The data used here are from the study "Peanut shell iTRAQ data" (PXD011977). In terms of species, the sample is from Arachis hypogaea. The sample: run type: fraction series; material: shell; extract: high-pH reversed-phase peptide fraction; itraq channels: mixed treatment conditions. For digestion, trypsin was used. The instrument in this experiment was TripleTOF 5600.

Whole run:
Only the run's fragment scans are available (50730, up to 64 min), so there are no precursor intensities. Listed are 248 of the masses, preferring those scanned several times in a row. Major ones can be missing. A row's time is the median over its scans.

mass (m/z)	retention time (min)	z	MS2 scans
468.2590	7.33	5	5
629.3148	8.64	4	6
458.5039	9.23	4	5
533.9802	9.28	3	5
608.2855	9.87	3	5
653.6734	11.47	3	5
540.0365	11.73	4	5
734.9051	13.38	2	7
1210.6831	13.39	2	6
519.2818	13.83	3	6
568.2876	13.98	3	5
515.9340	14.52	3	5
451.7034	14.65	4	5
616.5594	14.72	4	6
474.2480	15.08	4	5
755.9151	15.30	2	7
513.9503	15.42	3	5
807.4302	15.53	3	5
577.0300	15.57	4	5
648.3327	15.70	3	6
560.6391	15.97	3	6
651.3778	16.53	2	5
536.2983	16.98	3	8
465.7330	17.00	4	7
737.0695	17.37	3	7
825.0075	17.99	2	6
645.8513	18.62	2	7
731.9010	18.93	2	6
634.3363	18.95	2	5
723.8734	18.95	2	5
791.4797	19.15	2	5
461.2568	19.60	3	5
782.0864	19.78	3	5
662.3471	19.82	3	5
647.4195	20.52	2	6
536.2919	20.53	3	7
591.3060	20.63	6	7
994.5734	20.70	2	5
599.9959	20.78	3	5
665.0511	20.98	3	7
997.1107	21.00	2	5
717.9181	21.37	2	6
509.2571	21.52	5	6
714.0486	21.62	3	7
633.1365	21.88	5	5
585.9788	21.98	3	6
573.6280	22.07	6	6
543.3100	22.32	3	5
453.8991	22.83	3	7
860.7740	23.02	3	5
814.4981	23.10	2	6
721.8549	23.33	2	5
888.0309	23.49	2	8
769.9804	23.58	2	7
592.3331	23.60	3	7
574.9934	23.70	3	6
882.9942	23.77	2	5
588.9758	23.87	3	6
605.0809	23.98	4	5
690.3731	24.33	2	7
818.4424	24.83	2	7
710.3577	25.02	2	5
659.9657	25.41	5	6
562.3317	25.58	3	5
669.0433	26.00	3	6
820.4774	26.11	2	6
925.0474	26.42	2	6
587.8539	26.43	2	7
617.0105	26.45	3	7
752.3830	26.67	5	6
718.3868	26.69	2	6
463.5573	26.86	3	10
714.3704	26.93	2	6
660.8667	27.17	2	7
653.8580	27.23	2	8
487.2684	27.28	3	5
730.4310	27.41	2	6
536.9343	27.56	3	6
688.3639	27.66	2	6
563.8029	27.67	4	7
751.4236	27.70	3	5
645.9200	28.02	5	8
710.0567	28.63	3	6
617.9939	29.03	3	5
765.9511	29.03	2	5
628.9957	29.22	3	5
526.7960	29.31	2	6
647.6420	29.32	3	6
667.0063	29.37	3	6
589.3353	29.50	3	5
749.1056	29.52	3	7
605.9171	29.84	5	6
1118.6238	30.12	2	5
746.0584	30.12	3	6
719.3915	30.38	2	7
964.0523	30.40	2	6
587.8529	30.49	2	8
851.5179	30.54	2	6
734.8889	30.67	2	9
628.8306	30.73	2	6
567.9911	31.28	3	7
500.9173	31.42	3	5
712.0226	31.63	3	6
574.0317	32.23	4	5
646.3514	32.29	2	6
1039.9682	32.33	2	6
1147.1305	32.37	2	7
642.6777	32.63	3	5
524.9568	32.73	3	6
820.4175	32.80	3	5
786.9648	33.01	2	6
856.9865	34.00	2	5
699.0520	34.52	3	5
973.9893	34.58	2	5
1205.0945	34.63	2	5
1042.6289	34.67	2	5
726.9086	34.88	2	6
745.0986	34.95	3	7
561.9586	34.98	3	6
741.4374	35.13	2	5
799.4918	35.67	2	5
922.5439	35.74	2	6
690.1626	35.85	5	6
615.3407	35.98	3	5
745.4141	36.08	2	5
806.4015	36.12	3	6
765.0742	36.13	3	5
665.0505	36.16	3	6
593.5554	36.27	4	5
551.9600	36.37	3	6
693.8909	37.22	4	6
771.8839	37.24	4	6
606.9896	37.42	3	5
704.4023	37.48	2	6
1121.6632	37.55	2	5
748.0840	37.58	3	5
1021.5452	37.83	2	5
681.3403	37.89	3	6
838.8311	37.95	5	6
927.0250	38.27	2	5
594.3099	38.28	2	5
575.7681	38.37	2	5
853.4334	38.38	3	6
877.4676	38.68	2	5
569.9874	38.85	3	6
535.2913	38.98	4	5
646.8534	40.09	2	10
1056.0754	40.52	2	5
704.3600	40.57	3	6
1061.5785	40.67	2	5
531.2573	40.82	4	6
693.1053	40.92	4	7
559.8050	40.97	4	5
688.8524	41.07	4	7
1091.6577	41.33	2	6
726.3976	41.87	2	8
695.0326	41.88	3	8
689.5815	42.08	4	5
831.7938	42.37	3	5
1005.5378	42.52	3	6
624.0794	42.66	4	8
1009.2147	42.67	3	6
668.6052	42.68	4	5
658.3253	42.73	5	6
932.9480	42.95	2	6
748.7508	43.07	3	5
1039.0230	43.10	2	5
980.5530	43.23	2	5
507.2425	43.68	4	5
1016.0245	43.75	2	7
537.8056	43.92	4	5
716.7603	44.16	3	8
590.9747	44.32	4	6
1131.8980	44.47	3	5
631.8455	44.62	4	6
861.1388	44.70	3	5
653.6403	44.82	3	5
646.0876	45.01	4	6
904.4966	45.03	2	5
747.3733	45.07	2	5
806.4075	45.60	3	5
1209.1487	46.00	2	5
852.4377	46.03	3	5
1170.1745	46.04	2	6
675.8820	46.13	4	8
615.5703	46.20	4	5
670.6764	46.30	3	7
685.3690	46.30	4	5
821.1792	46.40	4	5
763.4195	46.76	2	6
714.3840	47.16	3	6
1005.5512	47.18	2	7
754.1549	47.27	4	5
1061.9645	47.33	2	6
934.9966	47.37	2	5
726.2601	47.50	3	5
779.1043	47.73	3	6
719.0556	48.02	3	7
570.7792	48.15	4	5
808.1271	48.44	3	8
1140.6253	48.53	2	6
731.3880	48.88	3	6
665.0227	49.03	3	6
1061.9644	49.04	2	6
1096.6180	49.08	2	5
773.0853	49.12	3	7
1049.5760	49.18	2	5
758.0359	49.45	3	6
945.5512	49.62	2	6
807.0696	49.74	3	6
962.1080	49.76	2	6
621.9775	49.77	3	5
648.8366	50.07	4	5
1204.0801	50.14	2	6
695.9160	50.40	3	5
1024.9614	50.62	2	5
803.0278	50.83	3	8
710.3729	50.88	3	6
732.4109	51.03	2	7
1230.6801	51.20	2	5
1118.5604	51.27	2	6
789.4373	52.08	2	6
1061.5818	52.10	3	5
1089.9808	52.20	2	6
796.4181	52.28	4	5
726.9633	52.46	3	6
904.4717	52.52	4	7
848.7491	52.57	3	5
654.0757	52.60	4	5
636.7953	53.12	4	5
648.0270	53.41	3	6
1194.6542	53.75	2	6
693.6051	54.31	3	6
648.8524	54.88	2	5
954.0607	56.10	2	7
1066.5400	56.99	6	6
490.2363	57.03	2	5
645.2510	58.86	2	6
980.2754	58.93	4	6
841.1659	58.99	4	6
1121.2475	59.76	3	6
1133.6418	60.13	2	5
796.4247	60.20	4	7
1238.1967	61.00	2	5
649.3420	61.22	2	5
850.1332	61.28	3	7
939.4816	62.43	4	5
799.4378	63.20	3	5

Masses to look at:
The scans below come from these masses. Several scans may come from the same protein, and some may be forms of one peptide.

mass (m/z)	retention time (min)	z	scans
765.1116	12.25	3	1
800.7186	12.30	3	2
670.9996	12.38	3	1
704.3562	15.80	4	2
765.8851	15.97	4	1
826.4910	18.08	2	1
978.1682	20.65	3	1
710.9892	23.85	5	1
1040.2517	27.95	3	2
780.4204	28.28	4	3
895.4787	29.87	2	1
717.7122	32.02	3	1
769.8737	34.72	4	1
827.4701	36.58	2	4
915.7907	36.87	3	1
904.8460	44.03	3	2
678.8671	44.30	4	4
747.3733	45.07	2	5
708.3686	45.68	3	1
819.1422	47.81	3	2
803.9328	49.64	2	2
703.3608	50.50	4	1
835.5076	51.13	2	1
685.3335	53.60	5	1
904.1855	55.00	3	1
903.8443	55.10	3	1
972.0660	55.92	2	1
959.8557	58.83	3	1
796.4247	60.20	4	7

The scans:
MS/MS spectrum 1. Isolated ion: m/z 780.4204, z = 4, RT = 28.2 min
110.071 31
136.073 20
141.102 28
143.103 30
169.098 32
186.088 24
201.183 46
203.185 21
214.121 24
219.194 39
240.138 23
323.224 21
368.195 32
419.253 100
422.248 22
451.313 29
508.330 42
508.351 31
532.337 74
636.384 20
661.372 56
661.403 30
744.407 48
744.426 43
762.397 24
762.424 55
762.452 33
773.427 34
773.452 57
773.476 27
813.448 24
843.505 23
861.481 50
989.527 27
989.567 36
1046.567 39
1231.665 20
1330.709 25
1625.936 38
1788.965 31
Peptide call: [+304.2054]-NIETVQGANVYPAAQQMLIHQGK[+304.2054]
Posterior probability: 99%
Protein: Ubiquitin receptor RAD23 (Ahy_A09g042019, A0A445BEN5)
Matched peaks: imm(H) 110.071, imm(Y) 136.073, internal QG 186.088, b1 419.253, y1 451.313, y2 508.330, b2 532.337, y3 636.384, b3 661.372, b4-18 744.426, b4 762.424, y4 773.452, y12^2+ 813.448, b5 861.481, b6 989.567, b7 1046.567, b9 1231.665, b10 1330.709, y12 1625.936, y13 1788.965

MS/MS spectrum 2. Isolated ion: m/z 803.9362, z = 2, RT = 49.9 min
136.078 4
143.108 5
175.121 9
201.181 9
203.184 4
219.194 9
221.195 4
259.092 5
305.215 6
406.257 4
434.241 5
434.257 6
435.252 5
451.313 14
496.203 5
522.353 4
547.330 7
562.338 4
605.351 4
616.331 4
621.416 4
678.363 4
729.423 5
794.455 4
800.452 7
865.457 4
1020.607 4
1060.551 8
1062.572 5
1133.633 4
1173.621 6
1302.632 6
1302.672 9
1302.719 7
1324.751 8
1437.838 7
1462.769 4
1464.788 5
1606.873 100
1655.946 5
Peptide call: [+304.2054]-ELMEALAAGLER
Posterior probability: 99%
Protein: Glycosyltransferase (Ahy_B03g068286, A0A445A982)
Matched peaks: y1 175.121, a1 406.257, b1 434.257, b2 547.330, y6 616.331, y7 729.423, y8 800.452, y10 1060.551, b7 1062.572, b8 1133.633, y11 1173.621, prec 1606.873

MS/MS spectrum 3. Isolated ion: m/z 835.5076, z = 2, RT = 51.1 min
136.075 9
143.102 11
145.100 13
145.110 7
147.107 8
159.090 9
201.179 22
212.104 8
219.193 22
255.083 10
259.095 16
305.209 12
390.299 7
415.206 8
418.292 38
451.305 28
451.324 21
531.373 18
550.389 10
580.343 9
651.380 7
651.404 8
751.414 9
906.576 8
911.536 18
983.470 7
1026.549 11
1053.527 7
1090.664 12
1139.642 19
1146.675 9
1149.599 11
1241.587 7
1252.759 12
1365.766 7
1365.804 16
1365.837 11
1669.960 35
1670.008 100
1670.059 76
Peptide call: [+304.2054]-LIIDFIAEK[+304.2054]
Posterior probability: 99%
Protein: GDSL esterase/lipase (Ahy_B06g084945, A0A444YT39)
Matched peaks: tag ion 305.209, a1 390.299, b1 418.292, y1 451.324, b2 531.373, y2 580.343, y3 651.404, b5 906.576, y5 911.536, y6 1026.549, b7 1090.664, y7 1139.642, y8 1252.759, prec 1670.008

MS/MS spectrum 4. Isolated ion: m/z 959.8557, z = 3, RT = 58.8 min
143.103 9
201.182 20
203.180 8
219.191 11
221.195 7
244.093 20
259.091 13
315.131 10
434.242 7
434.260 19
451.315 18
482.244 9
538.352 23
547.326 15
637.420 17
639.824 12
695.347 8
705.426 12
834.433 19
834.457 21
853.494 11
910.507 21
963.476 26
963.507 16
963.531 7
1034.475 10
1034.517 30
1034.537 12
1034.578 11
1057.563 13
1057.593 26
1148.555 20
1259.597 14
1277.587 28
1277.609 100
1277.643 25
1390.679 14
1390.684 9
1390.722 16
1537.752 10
Peptide call: [+304.2054]-ELSAEEANELFALVFGSEVSK[+304.2054]
Posterior probability: 99%
Protein: ubiquitinyl hydrolase 1 (Ahy_A05g021852, A0A444YX62)
Matched peaks: internal NE 244.093, internal EE 259.091, internal EAN 315.131, b1 434.260, y1 451.315, y2 538.352, y3 637.420, b5 834.457, y5 853.494, y6 910.507, b6 963.507, b7 1034.537, y7 1057.593, b8 1148.555, b9-18 1259.597, b9 1277.609, b10 1390.684, b11 1537.752

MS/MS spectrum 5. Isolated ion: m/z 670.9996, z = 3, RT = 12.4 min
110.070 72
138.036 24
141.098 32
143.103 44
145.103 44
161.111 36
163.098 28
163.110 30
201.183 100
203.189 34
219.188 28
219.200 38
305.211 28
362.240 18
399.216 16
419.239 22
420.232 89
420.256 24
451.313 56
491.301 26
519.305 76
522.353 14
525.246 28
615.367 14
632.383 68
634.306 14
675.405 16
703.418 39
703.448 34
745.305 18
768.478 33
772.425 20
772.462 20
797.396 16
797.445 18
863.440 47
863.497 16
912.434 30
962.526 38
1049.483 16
Peptide call: [+304.2054]-DVLAC[+57.0215]VHDGC[+57.0215]EK[+304.2054]
Posterior probability: 99%
Protein: Purple acid phosphatase (Ahy_A08g041228, A0A445C231)
Matched peaks: imm(H) 110.070, tag ion 305.211, y4^2+ 399.216, b1 420.232, y1 451.313, a2 491.301, b2 519.305, y6^2+ 525.246, b3 632.383, b4 703.418, y4 797.396, b5 863.440, y5 912.434, b6 962.526, y6 1049.483

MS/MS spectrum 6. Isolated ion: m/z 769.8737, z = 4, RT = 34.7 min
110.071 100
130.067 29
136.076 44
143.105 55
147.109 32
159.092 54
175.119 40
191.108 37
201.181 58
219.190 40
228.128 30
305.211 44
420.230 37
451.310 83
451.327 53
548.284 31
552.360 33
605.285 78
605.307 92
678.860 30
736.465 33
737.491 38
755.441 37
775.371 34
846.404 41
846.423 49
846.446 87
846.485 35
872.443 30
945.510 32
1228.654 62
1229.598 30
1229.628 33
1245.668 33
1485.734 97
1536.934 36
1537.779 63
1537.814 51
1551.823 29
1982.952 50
Peptide call: [+304.2054]-DAVTHLTDAQEWAGGGSMVGALGGSTQR
Posterior probability: 90%
Protein: phosphoglycolate phosphatase (Ahy_B04g073612, A0A444ZQV2)
Matched peaks: imm(H) 110.071, imm(W) 159.092, y1 175.119, y5 548.284, y6 605.307, b10^2+ 678.860, y9 846.446, y10 945.510, b9 1228.654, b11 1485.734, b17-18 1982.952

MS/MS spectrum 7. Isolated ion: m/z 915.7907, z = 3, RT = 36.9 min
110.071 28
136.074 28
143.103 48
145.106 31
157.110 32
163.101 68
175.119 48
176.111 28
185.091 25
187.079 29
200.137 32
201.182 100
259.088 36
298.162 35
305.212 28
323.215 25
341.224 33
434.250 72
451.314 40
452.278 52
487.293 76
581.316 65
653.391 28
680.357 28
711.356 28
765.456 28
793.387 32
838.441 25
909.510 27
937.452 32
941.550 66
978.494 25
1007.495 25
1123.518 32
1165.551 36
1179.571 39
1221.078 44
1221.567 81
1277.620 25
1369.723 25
Peptide call: [+304.2054]-EYGGPNSRPNFVGEGFMDALQR
Posterior probability: 90%
Protein: Plant UBX domain-containing protein (Ahy_B09g097346, A0A444XPI5)
Matched peaks: imm(Y) 136.074, y1 175.119, tag ion 305.212, b1 434.250, y4 487.293, b4 711.356, y8 937.452, y10 1123.518, b19^2+ 1165.551, b21-17^2+ 1277.620

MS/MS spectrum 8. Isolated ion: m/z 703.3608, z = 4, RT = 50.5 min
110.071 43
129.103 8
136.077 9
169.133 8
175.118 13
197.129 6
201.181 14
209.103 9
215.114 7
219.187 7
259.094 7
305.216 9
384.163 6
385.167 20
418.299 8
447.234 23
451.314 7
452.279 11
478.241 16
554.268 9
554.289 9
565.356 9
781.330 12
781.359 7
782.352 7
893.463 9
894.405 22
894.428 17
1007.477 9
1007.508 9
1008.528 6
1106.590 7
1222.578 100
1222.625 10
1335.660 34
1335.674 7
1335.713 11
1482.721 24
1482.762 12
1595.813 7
Peptide call: [+304.2054]-RESTDVDDLFIAHIIGMDTMAR
Posterior probability: 99%
Protein: Xylose isomerase (Ahy_A03g013065, A0A445DUP5)
Matched peaks: imm(H) 110.071, y1 175.118, internal AH 209.103, b5^2+ 447.234, y4 478.241, b7^2+ 554.289, y7 781.330, b5 893.463, y8 894.428, y9 1007.508, b8 1222.578, b9 1335.674, b10 1482.721, b11 1595.813

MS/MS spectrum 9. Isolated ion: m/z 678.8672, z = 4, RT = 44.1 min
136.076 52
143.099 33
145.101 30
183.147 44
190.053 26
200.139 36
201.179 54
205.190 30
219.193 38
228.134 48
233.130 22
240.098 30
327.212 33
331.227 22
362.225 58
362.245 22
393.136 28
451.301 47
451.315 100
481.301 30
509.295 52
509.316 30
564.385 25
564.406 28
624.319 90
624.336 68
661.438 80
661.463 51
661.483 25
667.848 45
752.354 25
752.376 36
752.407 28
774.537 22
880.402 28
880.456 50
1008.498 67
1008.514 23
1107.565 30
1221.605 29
Peptide call: [+304.2054]-GFDQQQVNLVINYDLPIK[+304.2054]
Posterior probability: 99%
Protein: RNA helicase (Ahy_A02g005555, A0A445E6Z9)
Matched peaks: imm(Y) 136.076, y3^2+ 331.227, b1 362.225, internal NYD 393.136, y1 451.315, a2 481.301, b2 509.295, y2 564.406, b3 624.336, y3 661.463, b4 752.376, y4 774.537, b5 880.456, b6 1008.498, b7 1107.565, b8 1221.605

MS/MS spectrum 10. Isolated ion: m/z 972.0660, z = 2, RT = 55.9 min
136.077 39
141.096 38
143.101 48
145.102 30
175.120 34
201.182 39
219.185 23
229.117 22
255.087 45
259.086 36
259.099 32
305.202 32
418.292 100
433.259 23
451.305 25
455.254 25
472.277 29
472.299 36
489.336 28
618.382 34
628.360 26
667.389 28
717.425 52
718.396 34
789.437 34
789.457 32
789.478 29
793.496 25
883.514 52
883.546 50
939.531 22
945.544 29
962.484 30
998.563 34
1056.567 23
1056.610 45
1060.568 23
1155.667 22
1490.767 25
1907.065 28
Peptide call: [+304.2054]-LAEVLDDVGVGVPLSR
Posterior probability: 90%
Protein: C2 domain-containing protein (Ahy_A05g021939, A0A445CZ41)
Matched peaks: y1 175.120, b1 418.292, y9-18^2+ 433.259, y4-17 455.254, b2 489.336, b3 618.382, y9 883.546, b6 945.544, y10 998.563, b7 1060.568

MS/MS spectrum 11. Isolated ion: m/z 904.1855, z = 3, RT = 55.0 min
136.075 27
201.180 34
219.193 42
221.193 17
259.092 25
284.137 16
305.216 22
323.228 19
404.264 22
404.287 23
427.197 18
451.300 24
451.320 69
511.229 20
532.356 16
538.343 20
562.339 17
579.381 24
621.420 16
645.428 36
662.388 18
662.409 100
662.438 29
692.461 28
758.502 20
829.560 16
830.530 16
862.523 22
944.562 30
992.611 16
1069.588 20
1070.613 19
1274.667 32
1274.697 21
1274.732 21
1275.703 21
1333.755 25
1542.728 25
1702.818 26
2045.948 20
Peptide call: [+304.2054]-VQILADSGADLLAFETVPNK[+304.2054] selected as M+1
Posterior probability: 90%
Protein: Hcy-binding domain-containing protein (Ahy_A06g026462, A0A445CKI1)
Matched peaks: tag ion 305.216, b1 404.287, y1 451.320, b3 645.428, y3 662.409, b4 758.502, b5 829.560, y5 862.523, b6 944.562, b8-18 1070.613, b10 1274.697, b10 isotope 1275.703

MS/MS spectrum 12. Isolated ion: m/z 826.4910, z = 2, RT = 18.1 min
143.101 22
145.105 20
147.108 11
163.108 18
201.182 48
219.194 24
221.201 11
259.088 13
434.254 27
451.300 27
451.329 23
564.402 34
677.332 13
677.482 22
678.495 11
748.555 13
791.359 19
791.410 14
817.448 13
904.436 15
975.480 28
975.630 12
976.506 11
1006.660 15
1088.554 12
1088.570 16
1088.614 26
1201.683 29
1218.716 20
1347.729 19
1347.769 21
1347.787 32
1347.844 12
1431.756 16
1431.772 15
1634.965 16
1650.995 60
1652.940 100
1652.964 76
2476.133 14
Peptide call: [+304.2054]-ENENIALLK[+304.2054]
Posterior probability: 99%
Protein: SLH domain-containing protein (Ahy_B05g073956, A0A444YXI4)
Matched peaks: b1 434.254, y2 564.402, b3 677.332, y3 677.482, b6 975.480, y6 975.630, b7 1088.570, b8 1201.683, y8 1218.716

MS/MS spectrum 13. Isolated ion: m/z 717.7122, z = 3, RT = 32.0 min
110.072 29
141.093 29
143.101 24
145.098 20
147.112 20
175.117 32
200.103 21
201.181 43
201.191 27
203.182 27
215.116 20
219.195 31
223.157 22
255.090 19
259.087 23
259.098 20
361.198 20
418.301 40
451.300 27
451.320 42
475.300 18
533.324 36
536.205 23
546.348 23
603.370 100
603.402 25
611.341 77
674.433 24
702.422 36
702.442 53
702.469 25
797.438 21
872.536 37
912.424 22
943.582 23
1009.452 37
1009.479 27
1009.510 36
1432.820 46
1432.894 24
Peptide call: [+304.2054]-LGAGVLGAAQPDADHIWR
Posterior probability: 99%
Protein: RRM domain-containing protein (Ahy_B03g068218, A0A445A9D8)
Matched peaks: imm(H) 110.072, y1 175.117, internal GAA 200.103, y2 361.198, b1 418.301, internal PDADH 536.205, b3 546.348, b4 603.370, y4 611.341, b5 702.442, b7 872.536, y7 912.424, b8 943.582, y8 1009.479

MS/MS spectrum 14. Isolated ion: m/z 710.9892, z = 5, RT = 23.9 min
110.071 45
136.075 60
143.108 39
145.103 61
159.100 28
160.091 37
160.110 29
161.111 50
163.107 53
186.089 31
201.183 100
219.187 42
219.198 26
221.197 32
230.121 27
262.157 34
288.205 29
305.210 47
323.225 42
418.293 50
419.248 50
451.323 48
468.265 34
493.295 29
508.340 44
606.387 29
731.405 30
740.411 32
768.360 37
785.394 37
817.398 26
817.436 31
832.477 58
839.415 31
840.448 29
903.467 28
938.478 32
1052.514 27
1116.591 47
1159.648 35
Peptide call: [+304.2054]-K[+304.2054]NIETVQGANVYPAAQQMLIHQGK[+304.2054]
Posterior probability: 60%
Other possibilities: [+304.2054]-ILNALFDSGASHSFIAFEK[+304.2054]AHELRLR (10%)
Protein: Ubiquitin receptor RAD23 (Ahy_A09g042019, A0A445BEN5), if the peptide is right
Matched peaks (best match): imm(H) 110.071, imm(Y) 136.075, y1 451.323, y2 508.340, b10^2+ 832.477

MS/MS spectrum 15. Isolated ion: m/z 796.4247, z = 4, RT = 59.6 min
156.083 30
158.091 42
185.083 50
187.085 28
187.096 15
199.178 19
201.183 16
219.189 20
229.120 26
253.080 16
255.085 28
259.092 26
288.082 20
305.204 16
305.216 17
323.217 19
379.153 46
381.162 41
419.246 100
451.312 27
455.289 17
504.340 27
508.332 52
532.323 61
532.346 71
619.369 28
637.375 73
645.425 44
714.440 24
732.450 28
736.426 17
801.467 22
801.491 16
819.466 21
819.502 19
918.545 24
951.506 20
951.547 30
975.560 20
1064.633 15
Peptide call: [+304.2054]-NILSSVGAEADDGMIDLLLSQVEGK[+304.2054]
Posterior probability: 90%
Protein: 60S acidic ribosomal protein (Ahy_A01g004004, A0A445EUK7)
Matched peaks: internal DDG 288.082, b1 419.246, y1 451.312, a2 504.340, y2 508.332, b2 532.346, y3-18 619.369, y3 637.375, b3 645.425, b4-18 714.440, b4 732.450, b5-18 801.467, b5 819.502, b6 918.545, y6 951.547, b7 975.560, y7 1064.633

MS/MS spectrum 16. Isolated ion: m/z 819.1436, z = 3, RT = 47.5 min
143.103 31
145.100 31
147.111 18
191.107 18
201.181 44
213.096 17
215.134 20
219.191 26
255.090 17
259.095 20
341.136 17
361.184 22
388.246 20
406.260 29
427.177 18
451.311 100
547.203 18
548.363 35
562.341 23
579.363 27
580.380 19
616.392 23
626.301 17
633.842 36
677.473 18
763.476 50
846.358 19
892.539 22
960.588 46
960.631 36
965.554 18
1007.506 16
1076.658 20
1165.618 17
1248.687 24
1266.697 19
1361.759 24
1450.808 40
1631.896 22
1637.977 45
Peptide call: [+304.2054]-TPIFVTSDTLAIEALQK[+304.2054]
Posterior probability: 99%
Protein: CBS domain-containing protein (Ahy_B08g089189, A0A444XX19)
Matched peaks: b1 406.260, y1 451.311, y2-17 562.341, b3 616.392, b4 763.476, y5 892.539, y7 1076.658, b8 1165.618, b9-18 1248.687, b9 1266.697, b10-18 1361.759, b11 1450.808

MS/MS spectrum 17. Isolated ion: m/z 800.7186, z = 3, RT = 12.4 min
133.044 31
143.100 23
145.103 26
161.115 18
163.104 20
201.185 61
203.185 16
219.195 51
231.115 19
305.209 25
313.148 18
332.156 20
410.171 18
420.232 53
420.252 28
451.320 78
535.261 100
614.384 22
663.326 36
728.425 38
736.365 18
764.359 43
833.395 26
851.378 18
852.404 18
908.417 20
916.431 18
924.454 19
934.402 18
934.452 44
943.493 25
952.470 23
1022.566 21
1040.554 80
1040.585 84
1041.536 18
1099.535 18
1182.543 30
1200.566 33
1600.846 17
Peptide call: [+304.2054]-DDQTSTFTC[+57.0215]PGGTNYK[+304.2054]
Posterior probability: 99%
Protein: Thaumatin-like protein (Ahy_A02g009890, A0A445EIQ1)
Matched peaks: imm(C(cam)) 133.044, b1 420.232, y1 451.320, b2 535.261, y2 614.384, b3 663.326, y3 728.425, b4 764.359, b5-18 833.395, y14-18^2+ 924.454, b6-18 934.452, b6 952.470, y7-18 1022.566, y7 1040.554, b7 1099.535, b8-18 1182.543, b8 1200.566

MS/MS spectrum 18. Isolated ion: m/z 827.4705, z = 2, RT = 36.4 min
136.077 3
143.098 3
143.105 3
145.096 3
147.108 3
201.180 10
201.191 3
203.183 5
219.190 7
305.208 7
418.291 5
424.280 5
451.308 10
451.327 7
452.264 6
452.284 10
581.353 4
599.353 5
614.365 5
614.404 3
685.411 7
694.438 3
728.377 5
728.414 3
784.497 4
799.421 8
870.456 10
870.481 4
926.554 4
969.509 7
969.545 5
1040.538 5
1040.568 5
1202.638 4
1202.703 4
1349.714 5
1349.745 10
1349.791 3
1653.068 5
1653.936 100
Peptide call: [+304.2054]-FFEAAVAYK[+304.2054]
Posterior probability: 99%
Protein: Xylose isomerase (Ahy_A03g013065, A0A445DUP5)
Matched peaks: imm(Y) 136.077, a1 424.280, y1 451.327, b1 452.284, b2 599.353, y3 685.411, y4 784.497, b4 799.421, b5 870.456, y6 926.554, b6 969.545, b7 1040.568

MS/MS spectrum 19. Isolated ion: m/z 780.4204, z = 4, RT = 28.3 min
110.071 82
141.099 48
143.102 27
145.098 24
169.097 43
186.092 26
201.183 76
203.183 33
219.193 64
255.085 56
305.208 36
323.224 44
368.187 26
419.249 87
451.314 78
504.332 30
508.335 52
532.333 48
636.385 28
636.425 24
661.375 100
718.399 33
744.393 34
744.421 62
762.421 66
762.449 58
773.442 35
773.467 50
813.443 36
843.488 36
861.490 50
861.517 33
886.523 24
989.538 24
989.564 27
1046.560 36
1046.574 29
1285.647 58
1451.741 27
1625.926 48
Same precursor as scan 1 and at about the same time. Shared peaks include that scan's b6, b7, y1, y2, y3, y4, y12 and y12^2+.
Peptide call: [+304.2054]-NIETVQGANVYPAAQQMLIHQGK[+304.2054]
Posterior probability: 99%
Protein: Ubiquitin receptor RAD23 (Ahy_A09g042019, A0A445BEN5)
Matched peaks: imm(H) 110.071, internal PA 169.097, tag ion 305.208, internal PAAQ 368.187, b1 419.249, y1 451.314, a2 504.332, y2 508.335, b2 532.333, y3 636.385, b3 661.375, b4-18 744.421, b4 762.421, y4 773.467, y12^2+ 813.443, b5-18 843.488, b5 861.490, y5 886.523, b6 989.564, b7 1046.574, y21-17^2+ 1285.647, y12 1625.926

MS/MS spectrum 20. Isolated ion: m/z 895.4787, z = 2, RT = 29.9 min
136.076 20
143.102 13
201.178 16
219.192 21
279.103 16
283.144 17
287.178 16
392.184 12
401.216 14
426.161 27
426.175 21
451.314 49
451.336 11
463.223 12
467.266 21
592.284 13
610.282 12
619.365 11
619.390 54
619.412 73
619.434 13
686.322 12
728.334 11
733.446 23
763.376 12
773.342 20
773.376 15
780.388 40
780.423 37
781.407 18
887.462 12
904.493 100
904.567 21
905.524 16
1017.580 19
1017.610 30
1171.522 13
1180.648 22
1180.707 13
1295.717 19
Peptide call: LAFYDYIGNNPAK[+304.2054]
Posterior probability: 75%
Protein: Photosystem II CP47 reaction center protein (psbB, A0A191UJ98), if the peptide is right
Matched peaks: imm(Y) 136.076, internal FYD 426.161, y1 451.314, b5 610.282, y3 619.412, y4 733.446, b6 773.342, y6 904.493, y7 1017.610, b10 1171.522, y8 1180.648

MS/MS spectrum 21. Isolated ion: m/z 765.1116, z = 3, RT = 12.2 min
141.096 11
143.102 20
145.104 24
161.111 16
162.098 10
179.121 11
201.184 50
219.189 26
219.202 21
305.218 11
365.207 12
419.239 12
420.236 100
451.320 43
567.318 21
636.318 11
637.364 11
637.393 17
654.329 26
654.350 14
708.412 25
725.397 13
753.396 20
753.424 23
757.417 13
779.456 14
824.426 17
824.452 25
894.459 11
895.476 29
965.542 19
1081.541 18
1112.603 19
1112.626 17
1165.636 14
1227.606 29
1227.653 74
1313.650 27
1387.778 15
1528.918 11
Peptide call: [+304.2054]-NYLEK[+304.2054]LSEAGEK[+304.2054]
Posterior probability: 80%
Protein: Protein kinase domain-containing protein (Ahy_B09g100172, A0A444XVY0), if the peptide is right
Matched peaks: tag ion 305.218, y5^2+ 419.239, y1 451.320, y3 637.393, y4 708.412, b4 824.452

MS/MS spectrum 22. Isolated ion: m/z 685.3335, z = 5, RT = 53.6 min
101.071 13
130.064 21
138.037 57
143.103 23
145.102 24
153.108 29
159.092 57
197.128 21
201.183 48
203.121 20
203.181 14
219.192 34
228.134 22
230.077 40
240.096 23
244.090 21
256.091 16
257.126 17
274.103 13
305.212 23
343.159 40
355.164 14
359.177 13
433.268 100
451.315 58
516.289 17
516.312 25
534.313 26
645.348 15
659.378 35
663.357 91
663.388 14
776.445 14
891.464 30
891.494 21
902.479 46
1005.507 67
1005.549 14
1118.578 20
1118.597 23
Peptide call: [+304.2054]-QTEIDNFM[+15.9949]VQQLDGTVNEWGWC[+57.0215]K[+304.2054]
Posterior probability: 85%
Protein: phosphopyruvate hydratase (Ahy_B05g074162, A0A444YY24)
Matched peaks: imm(Q) 101.071, imm(W) 159.092, internal DGT-18 256.091, internal DGT 274.103, tag ion 305.212, internal IDN 343.159, b1 433.268, y1 451.315, b2 534.313, b3-18 645.348, b3 663.357, b4 776.445, b5 891.464, b6 1005.507

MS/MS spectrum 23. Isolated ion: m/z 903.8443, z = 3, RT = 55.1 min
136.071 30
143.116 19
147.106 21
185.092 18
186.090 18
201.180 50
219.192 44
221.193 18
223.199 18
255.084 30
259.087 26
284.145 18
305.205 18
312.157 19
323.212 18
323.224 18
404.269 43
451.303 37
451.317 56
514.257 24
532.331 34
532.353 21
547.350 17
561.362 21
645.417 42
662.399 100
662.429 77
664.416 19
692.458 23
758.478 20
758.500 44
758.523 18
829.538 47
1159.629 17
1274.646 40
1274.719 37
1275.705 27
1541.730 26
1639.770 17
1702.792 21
Peptide call: [+304.2054]-VQILADSGADLLAFETVPNK[+304.2054]
Posterior probability: 90%
Protein: Hcy-binding domain-containing protein (Ahy_A06g026462, A0A445CKI1)
Matched peaks: y1 451.317, b2 532.331, b3 645.417, y3 662.399, b4 758.500, b5 829.538

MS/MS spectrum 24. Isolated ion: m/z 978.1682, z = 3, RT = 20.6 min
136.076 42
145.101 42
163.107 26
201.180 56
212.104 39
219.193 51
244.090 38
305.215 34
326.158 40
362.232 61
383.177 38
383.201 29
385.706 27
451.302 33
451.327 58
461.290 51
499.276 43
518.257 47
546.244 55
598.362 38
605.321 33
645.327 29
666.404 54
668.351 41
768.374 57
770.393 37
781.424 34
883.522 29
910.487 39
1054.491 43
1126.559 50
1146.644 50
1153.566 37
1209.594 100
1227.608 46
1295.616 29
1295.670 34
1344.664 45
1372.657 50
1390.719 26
Peptide call: [+304.2054]-YGQDATNVGDEGGFAPNIQENK[+304.2054]
Posterior probability: 60%
Protein: phosphopyruvate hydratase (Ahy_B05g074162, A0A444YY24), if the peptide is right
Matched peaks: imm(Y) 136.076, y1 451.327, b4 768.374, b7 1054.491, y7 1146.644, b8 1153.566

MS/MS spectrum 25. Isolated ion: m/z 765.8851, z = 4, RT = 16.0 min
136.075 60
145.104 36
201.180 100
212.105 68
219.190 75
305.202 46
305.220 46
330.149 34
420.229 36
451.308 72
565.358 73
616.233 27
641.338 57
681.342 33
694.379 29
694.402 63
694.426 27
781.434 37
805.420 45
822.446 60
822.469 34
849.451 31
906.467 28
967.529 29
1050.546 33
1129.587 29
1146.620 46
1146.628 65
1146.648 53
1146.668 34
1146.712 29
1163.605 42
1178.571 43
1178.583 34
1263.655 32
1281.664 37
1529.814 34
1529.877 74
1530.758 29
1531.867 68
Peptide call: K[+304.2054]YGQDATNVGDEGGFAPNIQENK[+304.2054]
Posterior probability: 80%
Other possibilities: [+304.2054]-KYGQDATNVGDEGGFAPNIQENK[+304.2054] (5%)
Protein: phosphopyruvate hydratase (Ahy_B05g074162, A0A444YY24)
Matched peaks (best match): imm(Y) 136.075, y2 565.358, b9^2+ 641.338, y3 694.402, y4-17 805.420, y4 822.469, b6 967.529, b7-18 1050.546, y7 1146.648, b9-18 1263.655, b9 1281.664

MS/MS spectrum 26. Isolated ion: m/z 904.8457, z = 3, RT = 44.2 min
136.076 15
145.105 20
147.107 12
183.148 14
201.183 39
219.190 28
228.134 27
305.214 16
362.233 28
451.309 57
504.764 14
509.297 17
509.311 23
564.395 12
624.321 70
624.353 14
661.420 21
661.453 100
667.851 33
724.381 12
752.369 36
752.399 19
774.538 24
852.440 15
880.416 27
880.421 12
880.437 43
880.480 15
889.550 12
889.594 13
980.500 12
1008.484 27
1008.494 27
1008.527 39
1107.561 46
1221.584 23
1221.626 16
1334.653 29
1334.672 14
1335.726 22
Same neutral mass as scan 9, in a different charge state and at about the same time. Recurring here: that scan's b5, b6, b7, b8, y1, y2, y3 and y4.
Peptide call: [+304.2054]-GFDQQQVNLVINYDLPIK[+304.2054]
Posterior probability: 99%
Protein: RNA helicase (Ahy_A02g005555, A0A445E6Z9)
Matched peaks: imm(Y) 136.076, internal QV 228.134, b1 362.233, y1 451.309, b2 509.297, y2 564.395, b3 624.321, y3 661.453, a4 724.381, b4 752.399, y4 774.538, a5 852.440, b5 880.437, y5 889.550, a6 980.500, b6 1008.494, b7 1107.561, b8 1221.626, b9 1334.672

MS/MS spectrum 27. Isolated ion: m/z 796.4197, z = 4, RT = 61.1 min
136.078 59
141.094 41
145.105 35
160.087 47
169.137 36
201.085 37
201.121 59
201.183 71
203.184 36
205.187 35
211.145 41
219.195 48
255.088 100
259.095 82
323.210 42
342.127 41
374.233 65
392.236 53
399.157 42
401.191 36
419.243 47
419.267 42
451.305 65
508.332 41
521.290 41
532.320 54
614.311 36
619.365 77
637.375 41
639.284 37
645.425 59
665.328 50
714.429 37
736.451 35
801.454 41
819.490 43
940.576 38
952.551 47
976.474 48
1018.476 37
Same precursor as scan 15. Recurring here: that scan's b3, b5 and y3.
Peptide call: [+304.2054]-NILSSVGAEADDGMIDLLLSQVEGK[+304.2054]
Posterior probability: 60%
Protein: 60S acidic ribosomal protein (Ahy_A01g004004, A0A445EUK7), if the peptide is right
Matched peaks: y3-18 619.365, y3 637.375, b3 645.425, y4 736.451, b5 819.490

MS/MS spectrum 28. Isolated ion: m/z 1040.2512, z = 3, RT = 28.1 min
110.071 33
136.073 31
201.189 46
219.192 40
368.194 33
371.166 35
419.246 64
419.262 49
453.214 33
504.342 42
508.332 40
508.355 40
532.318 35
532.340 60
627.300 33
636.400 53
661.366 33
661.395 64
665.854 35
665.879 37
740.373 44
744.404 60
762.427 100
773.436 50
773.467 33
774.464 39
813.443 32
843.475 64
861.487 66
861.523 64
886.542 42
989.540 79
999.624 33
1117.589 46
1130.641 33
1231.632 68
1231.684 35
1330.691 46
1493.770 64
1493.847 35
Same neutral mass as scan 1, at another charge and at about the same time. Shared peaks include that scan's b1, b2, b4, b5, y2, y4 and y12^2+.
Peptide call: [+304.2054]-NIETVQGANVYPAAQQMLIHQGK[+304.2054]
Posterior probability: 99%
Protein: Ubiquitin receptor RAD23 (Ahy_A09g042019, A0A445BEN5)
Matched peaks: imm(H) 110.071, imm(Y) 136.073, internal PAAQ 368.194, internal QGAN 371.166, b1 419.262, a2 504.342, y2 508.332, b2 532.340, y3 636.400, b3 661.395, b4 762.427, y4 773.467, y12^2+ 813.443, b5-18 843.475, b5 861.487, y5 886.542, b6 989.540, y6 999.624, b11 1493.770

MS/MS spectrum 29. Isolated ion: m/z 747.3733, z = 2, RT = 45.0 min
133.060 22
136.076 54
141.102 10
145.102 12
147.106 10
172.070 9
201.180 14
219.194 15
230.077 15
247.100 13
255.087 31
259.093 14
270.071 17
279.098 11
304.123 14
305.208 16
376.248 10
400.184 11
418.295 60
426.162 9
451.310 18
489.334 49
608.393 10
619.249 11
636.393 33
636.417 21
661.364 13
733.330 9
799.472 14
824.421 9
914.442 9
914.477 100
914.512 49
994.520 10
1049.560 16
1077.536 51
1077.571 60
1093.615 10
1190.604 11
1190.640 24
Peptide call: [+304.2054]-LAFYDYIGNN
Posterior probability: 99%
Protein: Photosystem II CP47 reaction center protein (psbB, A0A191UJ98)
Matched peaks: y1 133.060, imm(Y) 136.076, internal GN 172.070, y2-17 230.077, y2 247.100, internal YD 279.098, y3 304.123, y4-17 400.184, b1 418.295, internal FYD 426.162, b2 489.334, b3 636.393, b4 799.472, b5 914.477, a6 1049.560, b6 1077.571, b7 1190.640

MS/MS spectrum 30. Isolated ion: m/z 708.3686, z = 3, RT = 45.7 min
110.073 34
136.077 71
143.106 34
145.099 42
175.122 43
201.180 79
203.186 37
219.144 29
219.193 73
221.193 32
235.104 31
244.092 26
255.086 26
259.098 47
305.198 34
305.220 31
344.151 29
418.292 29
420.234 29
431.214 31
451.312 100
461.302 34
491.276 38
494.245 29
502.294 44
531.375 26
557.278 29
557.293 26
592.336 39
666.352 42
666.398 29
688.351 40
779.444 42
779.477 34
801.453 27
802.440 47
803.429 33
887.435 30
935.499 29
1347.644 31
Peptide call: [+304.2054]-HDVFVYGSLLADEVVR
Posterior probability: 90%
Protein: Putative gamma-glutamylcyclotransferase (Ahy_A10g048020, A0A445B447)
Matched peaks: imm(H) 110.073, imm(Y) 136.077, y1 175.122, y4 502.294, b2 557.293, y6 688.351, y7 801.453, b12-18^2+ 802.440, b4 803.429

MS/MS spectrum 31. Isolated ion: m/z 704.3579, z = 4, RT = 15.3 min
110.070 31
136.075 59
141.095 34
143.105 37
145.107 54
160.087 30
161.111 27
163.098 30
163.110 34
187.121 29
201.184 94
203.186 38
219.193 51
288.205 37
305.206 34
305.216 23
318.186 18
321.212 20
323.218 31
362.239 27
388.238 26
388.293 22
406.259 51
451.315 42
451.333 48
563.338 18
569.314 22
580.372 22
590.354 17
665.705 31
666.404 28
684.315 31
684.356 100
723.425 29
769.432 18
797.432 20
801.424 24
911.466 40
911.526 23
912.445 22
Peptide call: [+304.2054]-TYDLNFK[+304.2054]EENNDGSQK[+304.2054]
Posterior probability: 99%
Protein: phosphopyruvate hydratase (Ahy_B05g074162, A0A444YY24)
Matched peaks: imm(Y) 136.075, b1 406.259, y1 451.315, b2 569.314, y3 666.404, b3 684.356, y4 723.425, a4 769.432, b4 797.432, b8-18^2+ 801.424, b5 911.466

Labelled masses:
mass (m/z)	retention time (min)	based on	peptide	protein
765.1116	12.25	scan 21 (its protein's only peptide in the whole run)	[+304.2054]-NYLEK[+304.2054]LSEAGEK[+304.2054] (uncertain)	Protein kinase domain-containing protein (A0A444XVY0), if the peptide is right (rests on one peptide)
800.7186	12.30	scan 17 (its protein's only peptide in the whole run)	[+304.2054]-DDQTSTFTC[+57.0215]PGGTNYK[+304.2054]	Thaumatin-like protein (A0A445EIQ1) (rests on one peptide)
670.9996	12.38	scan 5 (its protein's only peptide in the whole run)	[+304.2054]-DVLAC[+57.0215]VHDGC[+57.0215]EK[+304.2054]	Purple acid phosphatase (A0A445C231) (rests on one peptide)
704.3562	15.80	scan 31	[+304.2054]-TYDLNFK[+304.2054]EENNDGSQK[+304.2054]	phosphopyruvate hydratase (A0A444YY24)
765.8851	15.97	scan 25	K[+304.2054]YGQDATNVGDEGGFAPNIQENK[+304.2054] (site uncertain)	phosphopyruvate hydratase (A0A444YY24)
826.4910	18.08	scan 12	[+304.2054]-ENENIALLK[+304.2054]	SLH domain-containing protein (A0A444YXI4)
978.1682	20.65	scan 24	[+304.2054]-YGQDATNVGDEGGFAPNIQENK[+304.2054] (uncertain)	phosphopyruvate hydratase (A0A444YY24), if the peptide is right
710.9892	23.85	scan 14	[+304.2054]-K[+304.2054]NIETVQGANVYPAAQQMLIHQGK[+304.2054] (uncertain)	Ubiquitin receptor RAD23 (A0A445BEN5), if the peptide is right
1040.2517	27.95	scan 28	[+304.2054]-NIETVQGANVYPAAQQMLIHQGK[+304.2054]	Ubiquitin receptor RAD23 (A0A445BEN5)
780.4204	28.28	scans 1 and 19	[+304.2054]-NIETVQGANVYPAAQQMLIHQGK[+304.2054]	Ubiquitin receptor RAD23 (A0A445BEN5)
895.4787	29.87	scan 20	LAFYDYIGNNPAK[+304.2054] (uncertain)	psbB, if the peptide is right
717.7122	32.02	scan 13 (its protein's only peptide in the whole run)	[+304.2054]-LGAGVLGAAQPDADHIWR	RRM domain-containing protein (A0A445A9D8) (rests on one peptide)
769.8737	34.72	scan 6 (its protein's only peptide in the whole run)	[+304.2054]-DAVTHLTDAQEWAGGGSMVGALGGSTQR	phosphoglycolate phosphatase (A0A444ZQV2) (rests on one peptide)
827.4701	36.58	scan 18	[+304.2054]-FFEAAVAYK[+304.2054]	Xylose isomerase (A0A445DUP5)
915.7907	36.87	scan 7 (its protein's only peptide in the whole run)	[+304.2054]-EYGGPNSRPNFVGEGFMDALQR	Plant UBX domain-containing protein (A0A444XPI5) (rests on one peptide)
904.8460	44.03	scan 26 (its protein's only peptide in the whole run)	[+304.2054]-GFDQQQVNLVINYDLPIK[+304.2054]	RNA helicase (A0A445E6Z9) (rests on one peptide)
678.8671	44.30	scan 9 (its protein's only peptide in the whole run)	[+304.2054]-GFDQQQVNLVINYDLPIK[+304.2054]	RNA helicase (A0A445E6Z9) (rests on one peptide)
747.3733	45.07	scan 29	[+304.2054]-LAFYDYIGNN	psbB
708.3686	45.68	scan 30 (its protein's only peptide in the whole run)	[+304.2054]-HDVFVYGSLLADEVVR	Putative gamma-glutamylcyclotransferase (A0A445B447) (rests on one peptide)
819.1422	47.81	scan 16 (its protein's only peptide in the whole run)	[+304.2054]-TPIFVTSDTLAIEALQK[+304.2054]	CBS domain-containing protein (A0A444XX19) (rests on one peptide)
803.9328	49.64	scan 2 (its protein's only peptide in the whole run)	[+304.2054]-ELMEALAAGLER	Glycosyltransferase (A0A445A982) (rests on one peptide)
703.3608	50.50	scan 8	[+304.2054]-RESTDVDDLFIAHIIGMDTMAR	Xylose isomerase (A0A445DUP5)
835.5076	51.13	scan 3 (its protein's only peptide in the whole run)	[+304.2054]-LIIDFIAEK[+304.2054]	GDSL esterase/lipase (A0A444YT39) (rests on one peptide)
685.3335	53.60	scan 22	[+304.2054]-QTEIDNFM[+15.9949]VQQLDGTVNEWGWC[+57.0215]K[+304.2054]	phosphopyruvate hydratase (A0A444YY24)
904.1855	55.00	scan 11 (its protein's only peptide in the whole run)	[+304.2054]-VQILADSGADLLAFETVPNK[+304.2054] selected as M+1	Hcy-binding domain-containing protein (A0A445CKI1) (rests on one peptide)
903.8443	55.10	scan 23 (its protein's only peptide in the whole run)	[+304.2054]-VQILADSGADLLAFETVPNK[+304.2054]	Hcy-binding domain-containing protein (A0A445CKI1) (rests on one peptide)
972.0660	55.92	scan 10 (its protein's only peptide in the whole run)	[+304.2054]-LAEVLDDVGVGVPLSR	C2 domain-containing protein (A0A445CZ41) (rests on one peptide)
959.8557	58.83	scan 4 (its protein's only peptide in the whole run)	[+304.2054]-ELSAEEANELFALVFGSEVSK[+304.2054]	ubiquitinyl hydrolase 1 (A0A444YX62) (rests on one peptide)
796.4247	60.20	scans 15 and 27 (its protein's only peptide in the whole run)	[+304.2054]-NILSSVGAEADDGMIDLLLSQVEGK[+304.2054]	60S acidic ribosomal protein (A0A445EUK7) (rests on one peptide)

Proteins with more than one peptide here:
- Scans 8 and 18: 2 peptides of Xylose isomerase (Ahy_A03g013065, A0A445DUP5). These scans cover residues 252-260 and 384-405 of its 476 residues.
- Scans 22, 25 and 31: 3 peptides of phosphopyruvate hydratase (Ahy_B05g074162, A0A444YY24). These scans cover residues 86-108, 204-226 and 263-278 of its 445 residues. Scan 24 may belong here too.